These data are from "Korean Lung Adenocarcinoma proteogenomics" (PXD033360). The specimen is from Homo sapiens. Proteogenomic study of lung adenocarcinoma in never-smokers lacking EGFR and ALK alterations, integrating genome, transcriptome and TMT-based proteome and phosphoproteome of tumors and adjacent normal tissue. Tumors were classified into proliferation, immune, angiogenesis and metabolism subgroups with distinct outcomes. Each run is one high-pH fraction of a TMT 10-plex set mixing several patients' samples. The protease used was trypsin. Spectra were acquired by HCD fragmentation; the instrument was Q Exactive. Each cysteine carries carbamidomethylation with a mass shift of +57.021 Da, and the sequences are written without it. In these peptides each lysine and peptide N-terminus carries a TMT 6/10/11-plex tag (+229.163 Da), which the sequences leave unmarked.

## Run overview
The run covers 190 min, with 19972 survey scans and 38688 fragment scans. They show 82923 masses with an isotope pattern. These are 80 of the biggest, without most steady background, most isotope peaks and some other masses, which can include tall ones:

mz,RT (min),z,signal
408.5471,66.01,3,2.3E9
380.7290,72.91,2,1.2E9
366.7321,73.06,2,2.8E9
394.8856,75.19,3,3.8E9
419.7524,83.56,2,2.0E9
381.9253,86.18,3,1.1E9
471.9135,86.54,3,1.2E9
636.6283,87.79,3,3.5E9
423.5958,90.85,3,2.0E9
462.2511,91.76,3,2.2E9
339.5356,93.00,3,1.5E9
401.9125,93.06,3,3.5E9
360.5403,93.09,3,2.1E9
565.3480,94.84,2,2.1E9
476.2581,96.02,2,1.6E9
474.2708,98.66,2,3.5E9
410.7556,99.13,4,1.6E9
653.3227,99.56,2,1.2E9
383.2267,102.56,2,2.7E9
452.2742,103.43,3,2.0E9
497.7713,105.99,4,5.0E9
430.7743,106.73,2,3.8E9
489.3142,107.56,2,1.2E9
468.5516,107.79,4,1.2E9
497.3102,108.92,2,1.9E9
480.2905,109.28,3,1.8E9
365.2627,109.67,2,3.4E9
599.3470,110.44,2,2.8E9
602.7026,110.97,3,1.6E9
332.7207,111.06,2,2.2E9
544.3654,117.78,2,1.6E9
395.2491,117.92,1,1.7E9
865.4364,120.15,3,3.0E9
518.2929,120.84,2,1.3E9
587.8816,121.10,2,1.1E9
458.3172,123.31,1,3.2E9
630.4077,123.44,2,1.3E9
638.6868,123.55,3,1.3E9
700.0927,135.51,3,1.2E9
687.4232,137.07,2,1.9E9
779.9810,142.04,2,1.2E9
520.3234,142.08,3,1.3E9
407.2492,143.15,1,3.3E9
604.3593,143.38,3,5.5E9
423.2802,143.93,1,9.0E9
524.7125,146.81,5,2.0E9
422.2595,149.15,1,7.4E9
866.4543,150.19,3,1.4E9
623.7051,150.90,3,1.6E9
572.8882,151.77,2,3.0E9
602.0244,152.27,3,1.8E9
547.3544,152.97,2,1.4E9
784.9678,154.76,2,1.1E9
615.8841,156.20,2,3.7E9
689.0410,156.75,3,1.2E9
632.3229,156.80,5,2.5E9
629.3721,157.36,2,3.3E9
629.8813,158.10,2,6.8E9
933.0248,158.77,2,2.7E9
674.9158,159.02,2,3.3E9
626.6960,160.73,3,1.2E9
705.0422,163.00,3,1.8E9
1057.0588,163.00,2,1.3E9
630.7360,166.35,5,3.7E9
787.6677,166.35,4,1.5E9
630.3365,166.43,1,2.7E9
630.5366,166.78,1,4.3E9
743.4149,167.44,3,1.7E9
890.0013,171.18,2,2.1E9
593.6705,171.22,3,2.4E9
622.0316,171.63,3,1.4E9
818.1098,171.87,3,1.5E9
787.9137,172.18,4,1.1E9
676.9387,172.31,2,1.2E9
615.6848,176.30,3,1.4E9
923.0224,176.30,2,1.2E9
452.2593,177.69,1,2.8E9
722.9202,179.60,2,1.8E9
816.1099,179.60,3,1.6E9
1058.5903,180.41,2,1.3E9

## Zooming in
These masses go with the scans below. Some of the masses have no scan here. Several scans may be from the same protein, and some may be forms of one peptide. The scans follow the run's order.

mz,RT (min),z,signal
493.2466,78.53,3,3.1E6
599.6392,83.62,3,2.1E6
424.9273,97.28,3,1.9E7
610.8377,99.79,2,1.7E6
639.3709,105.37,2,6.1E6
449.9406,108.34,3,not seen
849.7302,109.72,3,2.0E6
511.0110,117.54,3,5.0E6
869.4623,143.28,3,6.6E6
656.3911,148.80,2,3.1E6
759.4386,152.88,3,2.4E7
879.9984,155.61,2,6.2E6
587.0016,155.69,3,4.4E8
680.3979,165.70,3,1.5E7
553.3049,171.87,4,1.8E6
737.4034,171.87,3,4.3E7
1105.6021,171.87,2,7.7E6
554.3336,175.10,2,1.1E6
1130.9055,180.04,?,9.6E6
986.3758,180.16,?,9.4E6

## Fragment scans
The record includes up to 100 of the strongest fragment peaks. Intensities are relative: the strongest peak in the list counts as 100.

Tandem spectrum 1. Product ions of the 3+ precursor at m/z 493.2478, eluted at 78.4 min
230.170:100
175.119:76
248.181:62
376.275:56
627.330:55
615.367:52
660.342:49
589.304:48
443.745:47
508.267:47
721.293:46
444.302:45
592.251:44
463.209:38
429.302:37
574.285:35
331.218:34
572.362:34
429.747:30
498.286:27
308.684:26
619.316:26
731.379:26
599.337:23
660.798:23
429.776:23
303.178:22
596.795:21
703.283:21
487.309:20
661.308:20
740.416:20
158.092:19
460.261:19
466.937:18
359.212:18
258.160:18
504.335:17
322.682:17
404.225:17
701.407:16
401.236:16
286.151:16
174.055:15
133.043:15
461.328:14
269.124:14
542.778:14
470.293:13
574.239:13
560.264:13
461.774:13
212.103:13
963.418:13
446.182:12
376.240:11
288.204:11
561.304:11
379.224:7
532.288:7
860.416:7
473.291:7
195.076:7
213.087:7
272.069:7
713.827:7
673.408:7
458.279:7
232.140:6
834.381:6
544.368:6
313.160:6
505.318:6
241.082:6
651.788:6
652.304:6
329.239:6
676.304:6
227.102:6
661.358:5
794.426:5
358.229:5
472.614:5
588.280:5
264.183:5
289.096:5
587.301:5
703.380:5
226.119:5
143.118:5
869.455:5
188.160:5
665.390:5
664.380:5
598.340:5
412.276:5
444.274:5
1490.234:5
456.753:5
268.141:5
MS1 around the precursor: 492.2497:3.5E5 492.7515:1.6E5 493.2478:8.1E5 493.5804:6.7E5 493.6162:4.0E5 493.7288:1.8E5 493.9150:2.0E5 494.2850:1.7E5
Candidates, best first:
* ERELEECQR [99%]
Protein: E3 ubiquitin-protein ligase CHIP (STUB1, Q9UNE7)
Fragment matches: 230.170 = tag ion; 175.119 = y1; 627.330 = b3-NH3; 443.745 = b5 2+; 508.267 = b6 2+; 721.293 = y5; 592.251 = y4; 463.209 = y3; 331.218 = a1; 498.286 = b2-NH3; 303.178 = y2; 703.283 = y5-H2O; 740.416 = b4-NH3; 158.092 = y1-NH3; 359.212 = b1; 258.160 = b2 2+; 322.682 = b3 2+; 286.151 = y2-NH3; 133.043 = imm C(cam); 574.239 = y4-H2O; 560.264 = y8 2+; 963.418 = y7; 446.182 = y3-NH3; 379.224 = b4 2+; 834.381 = y6; 652.304 = b8 2+; 588.280 = b7 2+; 869.455 = b5-NH3

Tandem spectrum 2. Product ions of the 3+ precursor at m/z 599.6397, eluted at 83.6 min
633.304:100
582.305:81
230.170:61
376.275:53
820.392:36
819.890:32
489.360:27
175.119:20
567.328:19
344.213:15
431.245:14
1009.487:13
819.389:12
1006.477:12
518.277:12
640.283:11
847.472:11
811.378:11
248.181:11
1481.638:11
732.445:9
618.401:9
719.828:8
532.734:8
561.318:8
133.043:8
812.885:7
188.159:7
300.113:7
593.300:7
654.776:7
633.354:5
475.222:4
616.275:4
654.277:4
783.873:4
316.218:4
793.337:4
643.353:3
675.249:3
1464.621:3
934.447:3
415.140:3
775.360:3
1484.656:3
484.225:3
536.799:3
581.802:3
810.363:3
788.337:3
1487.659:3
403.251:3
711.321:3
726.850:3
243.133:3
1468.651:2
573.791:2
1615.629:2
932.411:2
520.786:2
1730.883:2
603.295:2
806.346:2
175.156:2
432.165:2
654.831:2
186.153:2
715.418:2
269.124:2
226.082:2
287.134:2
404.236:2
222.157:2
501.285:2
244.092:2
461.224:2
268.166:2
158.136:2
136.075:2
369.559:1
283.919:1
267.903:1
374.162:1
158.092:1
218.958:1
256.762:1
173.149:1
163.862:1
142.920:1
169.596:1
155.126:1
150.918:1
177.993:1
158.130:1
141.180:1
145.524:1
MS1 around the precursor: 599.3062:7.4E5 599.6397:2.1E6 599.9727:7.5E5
Candidates, best first:
* NSSDCRDNEIK picked at isotope +1 [99%]
Protein: PHD finger protein 3 (PHF3, Q92576)
Fragment matches: 633.304 = b4; 582.305 = y7 2+; 230.170 = tag ion; 376.275 = y1; 489.360 = y2; 344.213 = b1; 431.245 = b2; 518.277 = b3; 847.472 = y5; 732.445 = y4; 618.401 = y3; 532.734 = b7 2+; 133.043 = imm C(cam); 593.300 = precursor-H2O 3+; 654.776 = b9 2+ isotope; 475.222 = b6 2+; 616.275 = b4-NH3; 654.277 = b9 2+; 316.218 = a1; 793.337 = b5; 403.251 = a2; 726.850 = y10 2+; 243.133 = internal EI; 573.791 = y7-NH3 2+; 932.411 = b6-NH3; 432.165 = internal DCR; 715.418 = y4-NH3; 226.082 = internal NE-H2O; 244.092 = internal NE

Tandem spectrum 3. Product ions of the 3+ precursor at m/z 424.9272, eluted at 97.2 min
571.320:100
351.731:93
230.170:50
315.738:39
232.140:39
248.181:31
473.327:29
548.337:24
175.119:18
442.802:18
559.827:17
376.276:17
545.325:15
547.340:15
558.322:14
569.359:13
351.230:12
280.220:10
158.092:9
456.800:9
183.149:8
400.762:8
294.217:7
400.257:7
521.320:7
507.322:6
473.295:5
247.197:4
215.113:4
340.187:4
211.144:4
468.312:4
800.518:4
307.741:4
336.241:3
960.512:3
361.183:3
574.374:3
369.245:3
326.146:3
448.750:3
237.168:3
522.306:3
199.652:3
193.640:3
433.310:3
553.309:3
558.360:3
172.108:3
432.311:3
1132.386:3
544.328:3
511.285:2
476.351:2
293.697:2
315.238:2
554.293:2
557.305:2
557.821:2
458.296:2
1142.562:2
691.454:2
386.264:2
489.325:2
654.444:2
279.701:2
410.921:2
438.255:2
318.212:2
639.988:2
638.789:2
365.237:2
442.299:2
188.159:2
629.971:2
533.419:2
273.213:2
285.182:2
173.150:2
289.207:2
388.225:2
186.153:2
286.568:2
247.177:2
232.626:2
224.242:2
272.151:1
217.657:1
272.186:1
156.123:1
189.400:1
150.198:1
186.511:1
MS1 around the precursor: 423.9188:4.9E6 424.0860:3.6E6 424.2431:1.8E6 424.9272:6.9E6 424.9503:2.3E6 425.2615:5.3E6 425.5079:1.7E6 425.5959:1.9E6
Candidates, best first:
* KDPLEGR [99%]
Protein: Malectin (MLEC, Q14165)
Fragment matches: 571.320 = y5; 351.731 = b2 2+; 230.170 = tag ion; 232.140 = y2; 175.119 = y1; 158.092 = y1-NH3; 456.800 = b4 2+; 294.217 = b1 2+; 400.257 = b3 2+; 521.320 = b5 2+; 215.113 = y2-NH3; 340.187 = internal PLE; 361.183 = y3; 553.309 = y5-H2O; 554.293 = y5-NH3

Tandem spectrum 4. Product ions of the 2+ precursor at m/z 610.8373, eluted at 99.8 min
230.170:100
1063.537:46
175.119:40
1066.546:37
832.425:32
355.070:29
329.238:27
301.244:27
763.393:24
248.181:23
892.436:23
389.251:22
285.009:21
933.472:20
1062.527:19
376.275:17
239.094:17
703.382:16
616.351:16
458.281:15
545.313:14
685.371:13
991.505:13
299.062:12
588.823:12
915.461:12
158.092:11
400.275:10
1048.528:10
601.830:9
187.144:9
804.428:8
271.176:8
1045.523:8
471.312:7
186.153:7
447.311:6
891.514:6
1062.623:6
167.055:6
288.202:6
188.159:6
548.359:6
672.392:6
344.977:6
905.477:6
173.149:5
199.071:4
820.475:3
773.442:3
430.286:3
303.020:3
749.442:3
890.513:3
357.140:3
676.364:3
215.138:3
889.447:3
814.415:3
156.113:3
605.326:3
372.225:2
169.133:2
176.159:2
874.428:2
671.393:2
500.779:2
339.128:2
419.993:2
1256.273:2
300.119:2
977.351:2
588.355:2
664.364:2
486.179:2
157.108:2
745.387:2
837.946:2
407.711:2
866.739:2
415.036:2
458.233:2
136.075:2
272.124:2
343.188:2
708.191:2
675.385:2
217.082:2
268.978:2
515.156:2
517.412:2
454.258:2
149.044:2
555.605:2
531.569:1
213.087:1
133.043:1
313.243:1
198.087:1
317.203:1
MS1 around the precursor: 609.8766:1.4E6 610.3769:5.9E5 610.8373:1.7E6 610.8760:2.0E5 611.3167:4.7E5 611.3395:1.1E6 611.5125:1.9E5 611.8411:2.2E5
Candidates, best first:
* VESASETIR [99%]
Protein: Forkhead box protein P4 (FOXP4, Q8IVH2)
Fragment matches: 230.170 = tag ion; 175.119 = y1; 832.425 = b6; 329.238 = b1; 301.244 = a1; 763.393 = y7; 892.436 = y8; 389.251 = y3; 933.472 = b7; 703.382 = b5; 616.351 = b4; 458.281 = b2; 545.313 = b3; 685.371 = b5-H2O; 915.461 = b7-H2O; 158.092 = y1-NH3; 601.830 = precursor-H2O 2+; 804.428 = a6; 271.176 = y2-NH3; 288.202 = y2; 905.477 = a7; 430.286 = a2; 676.364 = y6; 814.415 = b6-H2O; 605.326 = y5; 372.225 = y3-NH3; 874.428 = y8-H2O; 588.355 = a4; 157.108 = y1-H2O; 745.387 = y7-H2O; 675.385 = a5

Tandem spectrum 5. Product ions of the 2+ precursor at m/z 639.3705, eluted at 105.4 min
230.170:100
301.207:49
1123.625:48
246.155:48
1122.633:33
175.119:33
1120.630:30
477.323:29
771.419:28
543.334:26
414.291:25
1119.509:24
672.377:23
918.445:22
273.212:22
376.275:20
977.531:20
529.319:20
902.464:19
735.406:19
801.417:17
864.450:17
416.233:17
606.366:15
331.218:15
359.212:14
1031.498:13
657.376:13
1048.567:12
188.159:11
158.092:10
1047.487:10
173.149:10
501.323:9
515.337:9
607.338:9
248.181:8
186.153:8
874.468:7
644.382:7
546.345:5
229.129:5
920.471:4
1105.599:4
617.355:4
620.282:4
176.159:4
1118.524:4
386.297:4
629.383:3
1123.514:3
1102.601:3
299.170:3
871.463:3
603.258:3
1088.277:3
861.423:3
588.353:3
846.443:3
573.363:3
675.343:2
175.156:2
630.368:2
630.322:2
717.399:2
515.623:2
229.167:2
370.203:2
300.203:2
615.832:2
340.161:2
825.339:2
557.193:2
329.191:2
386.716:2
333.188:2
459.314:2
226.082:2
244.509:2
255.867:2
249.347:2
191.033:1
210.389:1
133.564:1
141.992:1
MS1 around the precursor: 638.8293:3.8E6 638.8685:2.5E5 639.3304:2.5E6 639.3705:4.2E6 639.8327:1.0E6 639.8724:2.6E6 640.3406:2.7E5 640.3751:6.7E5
Candidates, best first:
* ALEEETK [99%]
Protein: Myosin-10 (MYH10, P35580)
Fragment matches: 230.170 = tag ion; 301.207 = b1; 477.323 = y2; 543.334 = b3; 414.291 = b2; 672.377 = b4; 273.212 = a1; 376.275 = y1; 977.531 = y6; 902.464 = b6; 735.406 = y4; 801.417 = b5; 864.450 = y5; 606.366 = y3; 515.337 = a3; 874.468 = a6; 644.382 = a4; 386.297 = a2; 588.353 = y3-H2O; 846.443 = y5-H2O; 630.368 = precursor-H2O 2+; 717.399 = y4-H2O; 459.314 = y2-H2O
Apparently also in the isolation window: EGLQNMEAR/2 at m/z 638.83, with 175.119 = y1; 246.155 = y2; 416.233 = b2; 529.319 = b3; 620.282 = y5; 657.376 = b4; 771.419 = b5; 861.423 = y7; 918.445 = y8; 1031.498 = b7

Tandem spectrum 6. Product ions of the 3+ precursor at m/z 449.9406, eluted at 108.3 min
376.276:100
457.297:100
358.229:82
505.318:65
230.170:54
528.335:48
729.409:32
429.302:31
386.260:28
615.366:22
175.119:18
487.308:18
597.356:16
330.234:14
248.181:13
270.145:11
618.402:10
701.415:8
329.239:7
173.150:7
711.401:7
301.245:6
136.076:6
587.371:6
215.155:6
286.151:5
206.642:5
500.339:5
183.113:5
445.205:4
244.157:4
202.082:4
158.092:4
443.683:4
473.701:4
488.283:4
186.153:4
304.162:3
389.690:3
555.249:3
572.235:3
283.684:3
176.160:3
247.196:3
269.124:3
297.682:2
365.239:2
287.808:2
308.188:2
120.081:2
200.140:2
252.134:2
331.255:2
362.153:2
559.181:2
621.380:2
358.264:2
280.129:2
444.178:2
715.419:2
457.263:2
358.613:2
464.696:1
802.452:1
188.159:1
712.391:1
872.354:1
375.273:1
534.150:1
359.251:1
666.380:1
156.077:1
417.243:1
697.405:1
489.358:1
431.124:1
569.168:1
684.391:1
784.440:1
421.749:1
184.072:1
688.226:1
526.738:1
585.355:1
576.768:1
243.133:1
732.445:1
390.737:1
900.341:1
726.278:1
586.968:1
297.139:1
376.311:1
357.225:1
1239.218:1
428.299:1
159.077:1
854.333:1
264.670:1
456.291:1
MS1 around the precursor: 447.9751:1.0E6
Candidates, best first:
* QVASNLEK picked at isotope +1 [99%]
Protein: Myosin-10 (MYH10, P35580)
Fragment matches: 376.276 = y1; 457.297 = b2; 358.229 = b1; 505.318 = y2; 230.170 = tag ion; 528.335 = b3; 729.409 = b5; 429.302 = a2; 615.366 = b4; 487.308 = y2-H2O; 597.356 = b4-H2O; 330.234 = a1; 618.402 = y3; 701.415 = a5; 711.401 = b5-H2O; 587.371 = a4; 500.339 = a3; 244.157 = y2-H2O 2+; 202.082 = internal SN; 358.264 = y1-H2O; 715.419 = y4-NH3; 802.452 = y5-NH3; 359.251 = y1-NH3; 184.072 = internal SN-H2O; 243.133 = internal LE; 732.445 = y4; 159.077 = internal AS

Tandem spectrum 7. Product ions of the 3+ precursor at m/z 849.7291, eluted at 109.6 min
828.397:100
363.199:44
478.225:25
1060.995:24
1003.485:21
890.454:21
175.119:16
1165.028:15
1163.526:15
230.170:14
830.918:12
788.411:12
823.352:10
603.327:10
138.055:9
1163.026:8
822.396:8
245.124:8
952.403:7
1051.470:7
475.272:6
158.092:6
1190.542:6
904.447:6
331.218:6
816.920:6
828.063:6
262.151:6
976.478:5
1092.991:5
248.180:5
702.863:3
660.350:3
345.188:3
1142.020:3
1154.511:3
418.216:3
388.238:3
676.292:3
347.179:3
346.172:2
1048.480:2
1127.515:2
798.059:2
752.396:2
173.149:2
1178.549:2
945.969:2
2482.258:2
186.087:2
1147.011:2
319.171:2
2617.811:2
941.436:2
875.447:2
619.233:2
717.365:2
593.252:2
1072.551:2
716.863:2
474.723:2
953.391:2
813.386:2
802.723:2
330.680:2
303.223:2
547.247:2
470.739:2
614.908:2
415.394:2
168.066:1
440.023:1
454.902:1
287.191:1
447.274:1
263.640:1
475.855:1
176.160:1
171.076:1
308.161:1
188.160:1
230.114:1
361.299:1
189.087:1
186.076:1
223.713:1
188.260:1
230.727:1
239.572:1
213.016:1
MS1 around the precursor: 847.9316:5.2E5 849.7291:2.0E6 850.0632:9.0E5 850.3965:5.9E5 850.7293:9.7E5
Candidates, best first:
* TGSQGQCTQVRVEFM[Oxidation]DDTSR [99%]
Protein: Small ribosomal subunit protein eS28 (RPS28, P62857)
Fragment matches: 828.397 = precursor-CH4SO 3+; 363.199 = y3; 478.225 = y4; 175.119 = y1; 230.170 = tag ion; 830.918 = b13 2+; 788.411 = b6; 823.352 = y7-CH4SO; 603.327 = b4; 822.396 = b13-NH3 2+; 245.124 = y2-NH3; 952.403 = y8-CH4SO; 1051.470 = y9-CH4SO; 475.272 = b3; 158.092 = y1-NH3; 904.447 = b14 2+; 331.218 = b1; 262.151 = y2; 1092.991 = b17 2+; 660.350 = b5; 345.188 = y3-H2O; 388.238 = b2; 676.292 = y6-CH4SO; 346.172 = y3-NH3; 717.365 = b11 2+ isotope; 593.252 = y5; 716.863 = b11 2+; 303.223 = a1; 447.274 = a3

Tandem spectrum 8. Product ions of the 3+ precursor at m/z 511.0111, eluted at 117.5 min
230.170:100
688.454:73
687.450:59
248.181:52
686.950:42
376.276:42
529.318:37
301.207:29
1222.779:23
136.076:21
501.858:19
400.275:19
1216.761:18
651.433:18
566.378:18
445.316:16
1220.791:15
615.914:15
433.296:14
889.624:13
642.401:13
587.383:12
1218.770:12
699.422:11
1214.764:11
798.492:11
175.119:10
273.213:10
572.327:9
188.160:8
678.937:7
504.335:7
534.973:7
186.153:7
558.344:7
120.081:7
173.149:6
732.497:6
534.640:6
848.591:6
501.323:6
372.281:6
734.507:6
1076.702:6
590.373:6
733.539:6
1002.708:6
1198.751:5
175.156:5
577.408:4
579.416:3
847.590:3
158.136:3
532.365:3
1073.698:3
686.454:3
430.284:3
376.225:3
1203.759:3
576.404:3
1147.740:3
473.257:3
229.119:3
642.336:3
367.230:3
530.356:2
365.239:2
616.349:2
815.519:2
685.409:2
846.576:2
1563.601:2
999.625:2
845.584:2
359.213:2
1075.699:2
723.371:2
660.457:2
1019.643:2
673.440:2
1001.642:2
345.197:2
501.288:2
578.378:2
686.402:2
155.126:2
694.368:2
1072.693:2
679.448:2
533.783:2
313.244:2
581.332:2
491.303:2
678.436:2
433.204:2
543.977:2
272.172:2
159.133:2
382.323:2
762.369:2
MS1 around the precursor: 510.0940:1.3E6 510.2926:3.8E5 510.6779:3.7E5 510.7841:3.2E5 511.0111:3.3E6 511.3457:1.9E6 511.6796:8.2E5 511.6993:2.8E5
Candidates, best first:
* AVEIGVKK [99%]
Protein: Deoxyribonuclease TATDN1 (TATDN1, Q6P1N9)
Fragment matches: 230.170 = tag ion; 376.276 = y1; 529.318 = b3; 301.207 = b1; 501.858 = y5 2+; 400.275 = b2; 566.378 = y6 2+; 445.316 = y4 2+; 615.914 = y7 2+; 889.624 = y4; 642.401 = b4; 699.422 = b5; 798.492 = b6; 273.213 = a1; 501.323 = a3; 372.281 = a2; 733.539 = y2; 1002.708 = y5; 578.378 = b7 2+

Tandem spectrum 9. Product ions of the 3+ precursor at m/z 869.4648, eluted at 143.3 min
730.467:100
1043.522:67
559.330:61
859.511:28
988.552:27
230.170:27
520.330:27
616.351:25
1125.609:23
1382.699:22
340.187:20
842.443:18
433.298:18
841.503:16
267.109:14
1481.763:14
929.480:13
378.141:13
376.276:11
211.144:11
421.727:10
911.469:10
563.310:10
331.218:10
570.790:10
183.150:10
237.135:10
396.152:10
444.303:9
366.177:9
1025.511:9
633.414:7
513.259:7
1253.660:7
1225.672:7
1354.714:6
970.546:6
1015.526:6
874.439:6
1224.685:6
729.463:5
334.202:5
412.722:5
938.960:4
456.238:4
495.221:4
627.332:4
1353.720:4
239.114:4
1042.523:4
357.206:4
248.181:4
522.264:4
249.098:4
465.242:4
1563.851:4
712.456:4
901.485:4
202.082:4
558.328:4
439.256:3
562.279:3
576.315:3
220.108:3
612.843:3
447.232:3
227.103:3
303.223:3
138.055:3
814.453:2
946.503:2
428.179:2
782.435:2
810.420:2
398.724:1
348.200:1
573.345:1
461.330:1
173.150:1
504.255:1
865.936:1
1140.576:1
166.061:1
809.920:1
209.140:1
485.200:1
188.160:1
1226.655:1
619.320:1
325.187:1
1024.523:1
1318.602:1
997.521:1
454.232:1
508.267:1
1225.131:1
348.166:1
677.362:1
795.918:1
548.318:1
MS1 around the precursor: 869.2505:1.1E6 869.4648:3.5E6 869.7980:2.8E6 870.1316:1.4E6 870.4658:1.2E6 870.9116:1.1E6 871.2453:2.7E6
Candidates, best first:
* TLDGPESNPLEVHEEPLSGK [99%]
Protein: Raftlin (RFTN1, Q14699)
Fragment matches: 730.467 = y5; 1043.522 = b8; 559.330 = b3; 859.511 = y6; 988.552 = y7; 230.170 = tag ion; 520.330 = y3; 616.351 = b4; 1125.609 = y8; 1382.699 = b11; 340.187 = internal PLE; 842.443 = b6; 433.298 = y2; 841.503 = y6-H2O; 267.109 = internal HE; 1481.763 = b12; 929.480 = b7; 378.141 = internal HEE-H2O; 376.276 = y1; 211.144 = internal PL; 911.469 = b7-H2O; 563.310 = y8 2+; 331.218 = b1; 183.150 = internal PL-CO; 237.135 = internal VH; 396.152 = internal HEE; 444.303 = b2; 366.177 = internal EVH; 1025.511 = b8-H2O; 633.414 = y4; 1253.660 = b10; 1225.672 = a10; 1354.714 = a11; 970.546 = y7-H2O; 1015.526 = y17-H2O 2+; 874.439 = b14 2+; 1224.685 = y9; 938.960 = b15 2+; 495.221 = internal EVHE; 1353.720 = y10; 239.114 = internal HE-CO; 249.098 = internal HE-H2O; 1563.851 = y12; 712.456 = y5-H2O; 901.485 = a7; 202.082 = internal SN; 439.256 = internal PLEV; 576.315 = internal PLEVH; 612.843 = y9 2+; 227.103 = internal PE; 303.223 = a1; 814.453 = a6; 428.179 = internal PESN; 782.435 = y12 2+; 810.420 = b13 2+ isotope; 1140.576 = b9; 809.920 = b13 2+; 209.140 = internal VH-CO; 325.187 = internal NPL; 1024.523 = y17 2+; 454.232 = internal NPLE; 348.166 = internal EVH-H2O; 677.362 = y10 2+

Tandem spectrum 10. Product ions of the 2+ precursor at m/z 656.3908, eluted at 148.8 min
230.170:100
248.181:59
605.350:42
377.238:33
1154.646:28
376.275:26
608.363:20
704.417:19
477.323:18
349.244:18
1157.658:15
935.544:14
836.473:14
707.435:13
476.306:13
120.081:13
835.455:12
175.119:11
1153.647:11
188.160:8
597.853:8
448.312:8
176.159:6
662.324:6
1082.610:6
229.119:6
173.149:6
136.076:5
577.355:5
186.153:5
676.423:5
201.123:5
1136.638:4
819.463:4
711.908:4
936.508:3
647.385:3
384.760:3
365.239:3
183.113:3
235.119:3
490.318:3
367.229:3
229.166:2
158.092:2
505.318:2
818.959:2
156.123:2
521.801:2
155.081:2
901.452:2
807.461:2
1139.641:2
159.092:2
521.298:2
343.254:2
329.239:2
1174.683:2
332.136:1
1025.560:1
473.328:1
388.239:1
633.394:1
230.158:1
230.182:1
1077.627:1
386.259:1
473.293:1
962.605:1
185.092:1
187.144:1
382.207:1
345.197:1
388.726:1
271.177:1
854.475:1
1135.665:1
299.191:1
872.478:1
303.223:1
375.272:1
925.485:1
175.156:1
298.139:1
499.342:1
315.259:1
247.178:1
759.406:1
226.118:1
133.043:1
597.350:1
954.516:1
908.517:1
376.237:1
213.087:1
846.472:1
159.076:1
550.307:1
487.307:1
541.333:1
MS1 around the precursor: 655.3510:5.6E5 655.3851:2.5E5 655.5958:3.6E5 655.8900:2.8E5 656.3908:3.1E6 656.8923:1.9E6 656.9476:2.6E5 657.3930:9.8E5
Candidates, best first:
* FVEVMTK [99%]
Protein: Syntaxin-3 (STX3, Q13277)
Fragment matches: 230.170 = tag ion; 605.350 = b3; 377.238 = b1; 376.275 = y1; 608.363 = y3; 704.417 = b4; 477.323 = y2; 349.244 = a1; 935.544 = y6; 836.473 = y5; 707.435 = y4; 476.306 = b2; 120.081 = imm F; 835.455 = b5; 448.312 = a2; 229.119 = internal VE; 577.355 = a3; 676.423 = a4; 201.123 = internal VE-CO; 936.508 = b6; 647.385 = precursor-H2O 2+; 807.461 = a5; 908.517 = a6

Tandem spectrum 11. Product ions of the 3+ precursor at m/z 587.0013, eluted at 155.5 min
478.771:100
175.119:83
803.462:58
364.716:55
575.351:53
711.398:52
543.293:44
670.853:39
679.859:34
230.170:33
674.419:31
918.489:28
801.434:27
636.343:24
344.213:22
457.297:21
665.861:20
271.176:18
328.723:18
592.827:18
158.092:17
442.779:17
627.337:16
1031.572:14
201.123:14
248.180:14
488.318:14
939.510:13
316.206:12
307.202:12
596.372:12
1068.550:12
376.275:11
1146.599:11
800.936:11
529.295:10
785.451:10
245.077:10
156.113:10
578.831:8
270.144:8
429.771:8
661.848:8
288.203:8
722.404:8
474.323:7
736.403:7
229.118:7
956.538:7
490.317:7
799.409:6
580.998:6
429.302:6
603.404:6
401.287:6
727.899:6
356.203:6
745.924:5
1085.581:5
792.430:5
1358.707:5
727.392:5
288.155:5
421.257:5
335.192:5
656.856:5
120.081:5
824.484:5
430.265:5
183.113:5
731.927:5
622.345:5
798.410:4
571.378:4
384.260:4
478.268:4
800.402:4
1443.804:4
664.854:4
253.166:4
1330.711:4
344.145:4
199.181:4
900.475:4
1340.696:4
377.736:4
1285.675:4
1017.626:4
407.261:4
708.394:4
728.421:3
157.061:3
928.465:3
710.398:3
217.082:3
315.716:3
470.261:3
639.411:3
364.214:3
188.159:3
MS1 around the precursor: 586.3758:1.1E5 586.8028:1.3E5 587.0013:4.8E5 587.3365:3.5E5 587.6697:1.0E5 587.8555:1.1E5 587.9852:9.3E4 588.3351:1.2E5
Candidates, best first:
* NLRDIDEVSSLLR [99%]
Protein: T-complex protein 1 subunit theta (CCT8, P50990)
Fragment matches: 478.771 = b6 2+; 175.119 = y1; 803.462 = y7; 364.716 = b4 2+; 575.351 = y5; 711.398 = b4-NH3; 543.293 = b7 2+; 670.853 = b10-H2O 2+; 679.859 = b10 2+; 230.170 = tag ion; 674.419 = y6; 918.489 = y8; 636.343 = b9 2+; 344.213 = b1; 457.297 = b2; 271.176 = y2-NH3; 592.827 = b8 2+; 158.092 = y1-NH3; 627.337 = b9-H2O 2+; 1031.572 = y9; 201.123 = internal SL; 488.318 = y4; 939.510 = b6-NH3; 307.202 = b3 2+; 596.372 = b3-NH3; 1068.550 = b7-NH3; 1146.599 = y10; 785.451 = y7-H2O; 245.077 = internal DE; 270.144 = internal SSL-H2O; 288.203 = y2; 736.403 = b11 2+; 229.118 = internal DI; 956.538 = b6; 580.998 = precursor-H2O 3+; 429.302 = a2; 401.287 = y3; 727.899 = b11-H2O 2+ isotope; 356.203 = b4-NH3 2+; 1085.581 = b7; 1358.707 = b10; 727.392 = b11-H2O 2+; 288.155 = internal SSL; 421.257 = b5 2+; 824.484 = b5-NH3; 183.113 = internal SL-H2O; 384.260 = y3-NH3; 1330.711 = a10; 344.145 = internal DID; 900.475 = y8-H2O; 1340.696 = b10-H2O; 1285.675 = y11-NH3; 708.394 = y12 2+; 728.421 = b4; 217.082 = internal DE-CO; 470.261 = b6-NH3 2+

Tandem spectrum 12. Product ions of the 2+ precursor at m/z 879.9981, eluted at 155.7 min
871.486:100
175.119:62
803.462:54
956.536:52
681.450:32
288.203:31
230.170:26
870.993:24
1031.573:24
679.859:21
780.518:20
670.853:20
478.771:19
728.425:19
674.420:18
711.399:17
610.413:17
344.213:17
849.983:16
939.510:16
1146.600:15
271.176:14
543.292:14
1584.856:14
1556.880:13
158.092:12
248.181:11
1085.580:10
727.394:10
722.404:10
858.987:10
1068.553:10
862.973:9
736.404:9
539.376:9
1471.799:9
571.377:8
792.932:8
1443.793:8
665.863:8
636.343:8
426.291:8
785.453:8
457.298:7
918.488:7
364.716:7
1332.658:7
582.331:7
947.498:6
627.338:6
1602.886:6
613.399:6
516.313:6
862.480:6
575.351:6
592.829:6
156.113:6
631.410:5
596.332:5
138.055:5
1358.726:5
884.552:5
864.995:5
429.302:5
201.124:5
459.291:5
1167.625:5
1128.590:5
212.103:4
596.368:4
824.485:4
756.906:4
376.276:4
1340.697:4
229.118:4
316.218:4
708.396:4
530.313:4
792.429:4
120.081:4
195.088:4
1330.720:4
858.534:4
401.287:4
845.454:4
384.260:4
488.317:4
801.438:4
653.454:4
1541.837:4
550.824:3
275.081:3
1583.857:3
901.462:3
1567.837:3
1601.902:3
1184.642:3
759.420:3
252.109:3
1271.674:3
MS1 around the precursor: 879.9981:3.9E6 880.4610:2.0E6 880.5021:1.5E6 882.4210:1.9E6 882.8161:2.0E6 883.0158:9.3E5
The same neutral mass as scan 11, at another charge and at about the same time. The peaks in common include scan 11's y4, y5, y6, y7, y8, y9, y10 and y12 2+.
Candidates, best first:
* NLRDIDEVSSLLR [99%]
Protein: T-complex protein 1 subunit theta (CCT8, P50990)
Fragment matches: 871.486 = precursor-NH3 2+; 175.119 = y1; 803.462 = y7; 956.536 = b6; 288.203 = y2; 230.170 = tag ion; 870.993 = precursor-H2O 2+; 1031.573 = y9; 679.859 = b10 2+; 670.853 = b10-H2O 2+; 478.771 = b6 2+; 728.425 = b4; 674.420 = y6; 711.399 = b4-NH3; 344.213 = b1; 939.510 = b6-NH3; 1146.600 = y10; 271.176 = y2-NH3; 543.292 = b7 2+; 158.092 = y1-NH3; 1085.580 = b7; 727.394 = b11-H2O 2+; 1068.553 = b7-NH3; 736.404 = b11 2+; 1471.799 = b11; 1443.793 = a11; 636.343 = b9 2+; 785.453 = y7-H2O; 457.298 = b2; 918.488 = y8; 627.338 = b9-H2O 2+; 613.399 = b3; 575.351 = y5; 592.829 = b8 2+; 429.302 = a2; 201.124 = internal SL; 1167.625 = b8-NH3; 1128.590 = y10-H2O; 596.368 = b3-NH3; 824.485 = b5-NH3; 1340.697 = b10-H2O; 229.118 = internal DI; 316.218 = a1; 708.396 = y12 2+; 401.287 = y3; 384.260 = y3-NH3; 488.317 = y4; 901.462 = y8-NH3; 1184.642 = b8; 1271.674 = b9

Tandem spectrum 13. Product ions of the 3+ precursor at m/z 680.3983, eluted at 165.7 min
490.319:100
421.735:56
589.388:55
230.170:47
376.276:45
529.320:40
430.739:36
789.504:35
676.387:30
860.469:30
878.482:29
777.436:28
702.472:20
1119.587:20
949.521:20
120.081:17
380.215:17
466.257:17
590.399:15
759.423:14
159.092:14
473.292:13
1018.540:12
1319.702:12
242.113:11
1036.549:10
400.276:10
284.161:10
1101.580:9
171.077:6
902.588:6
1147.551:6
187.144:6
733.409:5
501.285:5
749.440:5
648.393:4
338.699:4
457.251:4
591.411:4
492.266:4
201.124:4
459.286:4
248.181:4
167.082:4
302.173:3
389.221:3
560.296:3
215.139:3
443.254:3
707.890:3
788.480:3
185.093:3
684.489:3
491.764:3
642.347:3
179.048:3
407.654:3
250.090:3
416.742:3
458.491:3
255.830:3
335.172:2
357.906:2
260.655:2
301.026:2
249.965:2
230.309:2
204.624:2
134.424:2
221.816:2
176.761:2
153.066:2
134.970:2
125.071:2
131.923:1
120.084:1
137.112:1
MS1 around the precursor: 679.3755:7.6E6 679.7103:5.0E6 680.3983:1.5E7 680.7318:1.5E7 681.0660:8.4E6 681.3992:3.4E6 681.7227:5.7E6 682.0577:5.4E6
Candidates, best first:
* GIEFTTASTLSLVNK [99%]
Protein: Protein SON (SON, P18583)
Fragment matches: 490.319 = y2; 589.388 = y3; 230.170 = tag ion; 376.276 = y1; 529.320 = b3; 789.504 = y5; 676.387 = b4; 860.469 = b6-H2O; 878.482 = b6; 777.436 = b5; 702.472 = y4; 1119.587 = b9-H2O; 949.521 = b7; 120.081 = imm F; 759.423 = b5-H2O; 473.292 = y2-NH3; 1018.540 = b8-H2O; 1319.702 = b11-H2O; 1036.549 = b8; 400.276 = b2; 284.161 = internal STL-H2O; 902.588 = y6; 187.144 = internal TL-CO; 749.440 = a5; 648.393 = a4; 201.124 = internal LS; 302.173 = internal STL; 215.139 = internal TL

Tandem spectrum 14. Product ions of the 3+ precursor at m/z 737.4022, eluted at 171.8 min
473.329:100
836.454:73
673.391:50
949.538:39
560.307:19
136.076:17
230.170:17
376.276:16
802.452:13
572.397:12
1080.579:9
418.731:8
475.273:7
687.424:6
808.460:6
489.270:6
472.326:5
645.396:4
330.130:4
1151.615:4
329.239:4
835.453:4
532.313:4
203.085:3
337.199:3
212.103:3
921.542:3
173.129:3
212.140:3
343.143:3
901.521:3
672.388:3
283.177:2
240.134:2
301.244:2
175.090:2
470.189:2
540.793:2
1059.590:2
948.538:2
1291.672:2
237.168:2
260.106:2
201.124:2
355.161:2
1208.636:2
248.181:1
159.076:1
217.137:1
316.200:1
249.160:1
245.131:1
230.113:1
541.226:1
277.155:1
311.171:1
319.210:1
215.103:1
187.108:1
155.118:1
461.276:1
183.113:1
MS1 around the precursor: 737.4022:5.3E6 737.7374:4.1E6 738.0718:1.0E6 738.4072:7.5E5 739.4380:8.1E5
Candidates, best first:
* VCALYIMAGTVDDVPK [99%]
Protein: Malectin (MLEC, Q14165)
Fragment matches: 473.329 = y2; 836.454 = b5; 673.391 = b4; 949.538 = b6; 560.307 = b3; 136.076 = imm Y; 230.170 = tag ion; 376.276 = y1; 802.452 = y5; 572.397 = y3; 1080.579 = b7; 687.424 = y4; 808.460 = a5; 489.270 = b2; 645.396 = a4; 330.130 = internal VDD; 1151.615 = b8; 329.239 = b1; 532.313 = a3; 203.085 = internal MA; 212.103 = internal AGT-H2O; 921.542 = a6; 173.129 = internal TV-CO; 901.521 = y6; 301.244 = a1; 175.090 = internal MA-CO; 1059.590 = y8; 1291.672 = b10-H2O; 237.168 = y2 2+; 260.106 = internal MAG; 201.124 = internal TV; 1208.636 = b9; 159.076 = internal GT; 217.137 = internal IM-CO; 249.160 = internal LY-CO; 245.131 = internal IM; 230.113 = internal AGT; 277.155 = internal LY; 215.103 = internal VD; 187.108 = internal VD-CO; 461.276 = a2; 183.113 = internal TV-H2O

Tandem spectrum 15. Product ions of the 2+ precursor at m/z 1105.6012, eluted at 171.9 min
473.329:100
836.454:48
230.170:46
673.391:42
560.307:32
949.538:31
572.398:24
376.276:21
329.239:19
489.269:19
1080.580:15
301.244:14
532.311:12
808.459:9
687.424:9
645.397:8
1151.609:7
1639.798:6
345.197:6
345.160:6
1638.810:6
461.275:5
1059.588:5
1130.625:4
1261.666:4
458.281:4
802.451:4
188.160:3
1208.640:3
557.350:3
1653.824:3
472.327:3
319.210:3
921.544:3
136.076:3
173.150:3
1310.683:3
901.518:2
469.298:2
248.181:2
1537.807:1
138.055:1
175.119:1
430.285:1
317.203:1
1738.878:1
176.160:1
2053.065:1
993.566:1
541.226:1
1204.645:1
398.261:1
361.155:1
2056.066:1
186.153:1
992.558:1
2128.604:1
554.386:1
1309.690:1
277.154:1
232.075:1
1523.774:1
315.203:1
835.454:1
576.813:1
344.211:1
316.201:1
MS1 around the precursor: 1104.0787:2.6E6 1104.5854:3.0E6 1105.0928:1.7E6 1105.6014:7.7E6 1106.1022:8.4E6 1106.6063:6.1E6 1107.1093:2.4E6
Same neutral mass as scan 14, in a different charge state and at about the same time. Shared peaks include scan 14's b9, y1, y2, y3, y4, y5, y6 and y8.
Candidates, best first:
* VCALYIMAGTVDDVPK [99%]
Protein: Malectin (MLEC, Q14165)
Fragment matches: 473.329 = y2; 836.454 = b5; 230.170 = tag ion; 673.391 = b4; 560.307 = b3; 949.538 = b6; 572.398 = y3; 376.276 = y1; 329.239 = b1; 489.269 = b2; 1080.580 = b7; 301.244 = a1; 532.311 = a3; 808.459 = a5; 687.424 = y4; 645.397 = a4; 1151.609 = b8; 345.160 = internal CAL; 1638.810 = b13; 461.275 = a2; 1059.588 = y8; 1130.625 = y9; 1261.666 = y10; 802.451 = y5; 1208.640 = b9; 921.544 = a6; 136.076 = imm Y; 901.518 = y6; 1537.807 = y12; 361.155 = internal MAGT; 554.386 = y3-H2O; 1309.690 = b10; 277.154 = internal LY; 232.075 = internal CA; 1523.774 = b12

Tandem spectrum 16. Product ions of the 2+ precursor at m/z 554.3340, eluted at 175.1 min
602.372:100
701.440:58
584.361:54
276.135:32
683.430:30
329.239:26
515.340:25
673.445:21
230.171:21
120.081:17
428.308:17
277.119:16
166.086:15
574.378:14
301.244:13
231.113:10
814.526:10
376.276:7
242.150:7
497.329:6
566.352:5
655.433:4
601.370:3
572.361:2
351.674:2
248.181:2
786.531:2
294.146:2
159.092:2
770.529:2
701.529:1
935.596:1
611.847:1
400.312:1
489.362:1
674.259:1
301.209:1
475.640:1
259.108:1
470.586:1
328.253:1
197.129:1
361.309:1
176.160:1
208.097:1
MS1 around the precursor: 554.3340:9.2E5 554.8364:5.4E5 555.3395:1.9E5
Candidates, best first:
* VVSSVLQF [99%]
Protein: Myosin-10 (MYH10, P35580)
Fragment matches: 602.372 = b4; 701.440 = b5; 584.361 = b4-H2O; 276.135 = y2-H2O; 683.430 = b5-H2O; 329.239 = b1; 515.340 = b3; 673.445 = a5; 230.171 = tag ion; 120.081 = imm F; 428.308 = b2; 277.119 = y2-NH3; 166.086 = y1; 574.378 = a4; 301.244 = a1; 814.526 = b6; 242.150 = internal LQ; 497.329 = b3-H2O; 786.531 = a6; 294.146 = y2; 400.312 = a2

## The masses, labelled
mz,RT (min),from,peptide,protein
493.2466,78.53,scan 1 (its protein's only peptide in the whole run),ERELEECQR,STUB1 (rests on one peptide)
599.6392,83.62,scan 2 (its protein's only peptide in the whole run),NSSDCRDNEIK picked at isotope +1,PHF3 (rests on one peptide)
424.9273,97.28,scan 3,KDPLEGR,MLEC
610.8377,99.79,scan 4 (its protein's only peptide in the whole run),VESASETIR,FOXP4 (rests on one peptide)
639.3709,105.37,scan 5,ALEEETK,MYH10
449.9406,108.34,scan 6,QVASNLEK picked at isotope +1,MYH10
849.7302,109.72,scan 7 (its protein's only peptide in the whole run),TGSQGQCTQVRVEFM[Oxidation]DDTSR,RPS28 (rests on one peptide)
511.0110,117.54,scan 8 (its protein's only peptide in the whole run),AVEIGVKK,TATDN1 (rests on one peptide)
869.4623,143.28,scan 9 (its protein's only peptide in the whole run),TLDGPESNPLEVHEEPLSGK,RFTN1 (rests on one peptide)
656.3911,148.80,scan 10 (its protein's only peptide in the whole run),FVEVMTK,STX3 (rests on one peptide)
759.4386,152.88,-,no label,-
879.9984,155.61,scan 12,NLRDIDEVSSLLR,CCT8
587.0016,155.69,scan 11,NLRDIDEVSSLLR,CCT8
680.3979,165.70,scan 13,GIEFTTASTLSLVNK,SON
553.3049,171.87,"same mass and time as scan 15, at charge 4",VCALYIMAGTVDDVPK,MLEC
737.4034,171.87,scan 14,VCALYIMAGTVDDVPK,MLEC
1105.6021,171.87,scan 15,VCALYIMAGTVDDVPK,MLEC
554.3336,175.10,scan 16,VVSSVLQF,MYH10
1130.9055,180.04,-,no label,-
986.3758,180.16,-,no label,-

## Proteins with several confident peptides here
- Scans 3, 14 and 15: 2 peptides of Malectin (MLEC, Q14165). These scans cover residues 69-75 and 205-220 of its 292 residues.
- Scans 5, 6 and 16: 3 peptides of Myosin-10 (MYH10, P35580). These scans cover residues 349-356, 1182-1188 and 1441-1448 of its 1976 residues.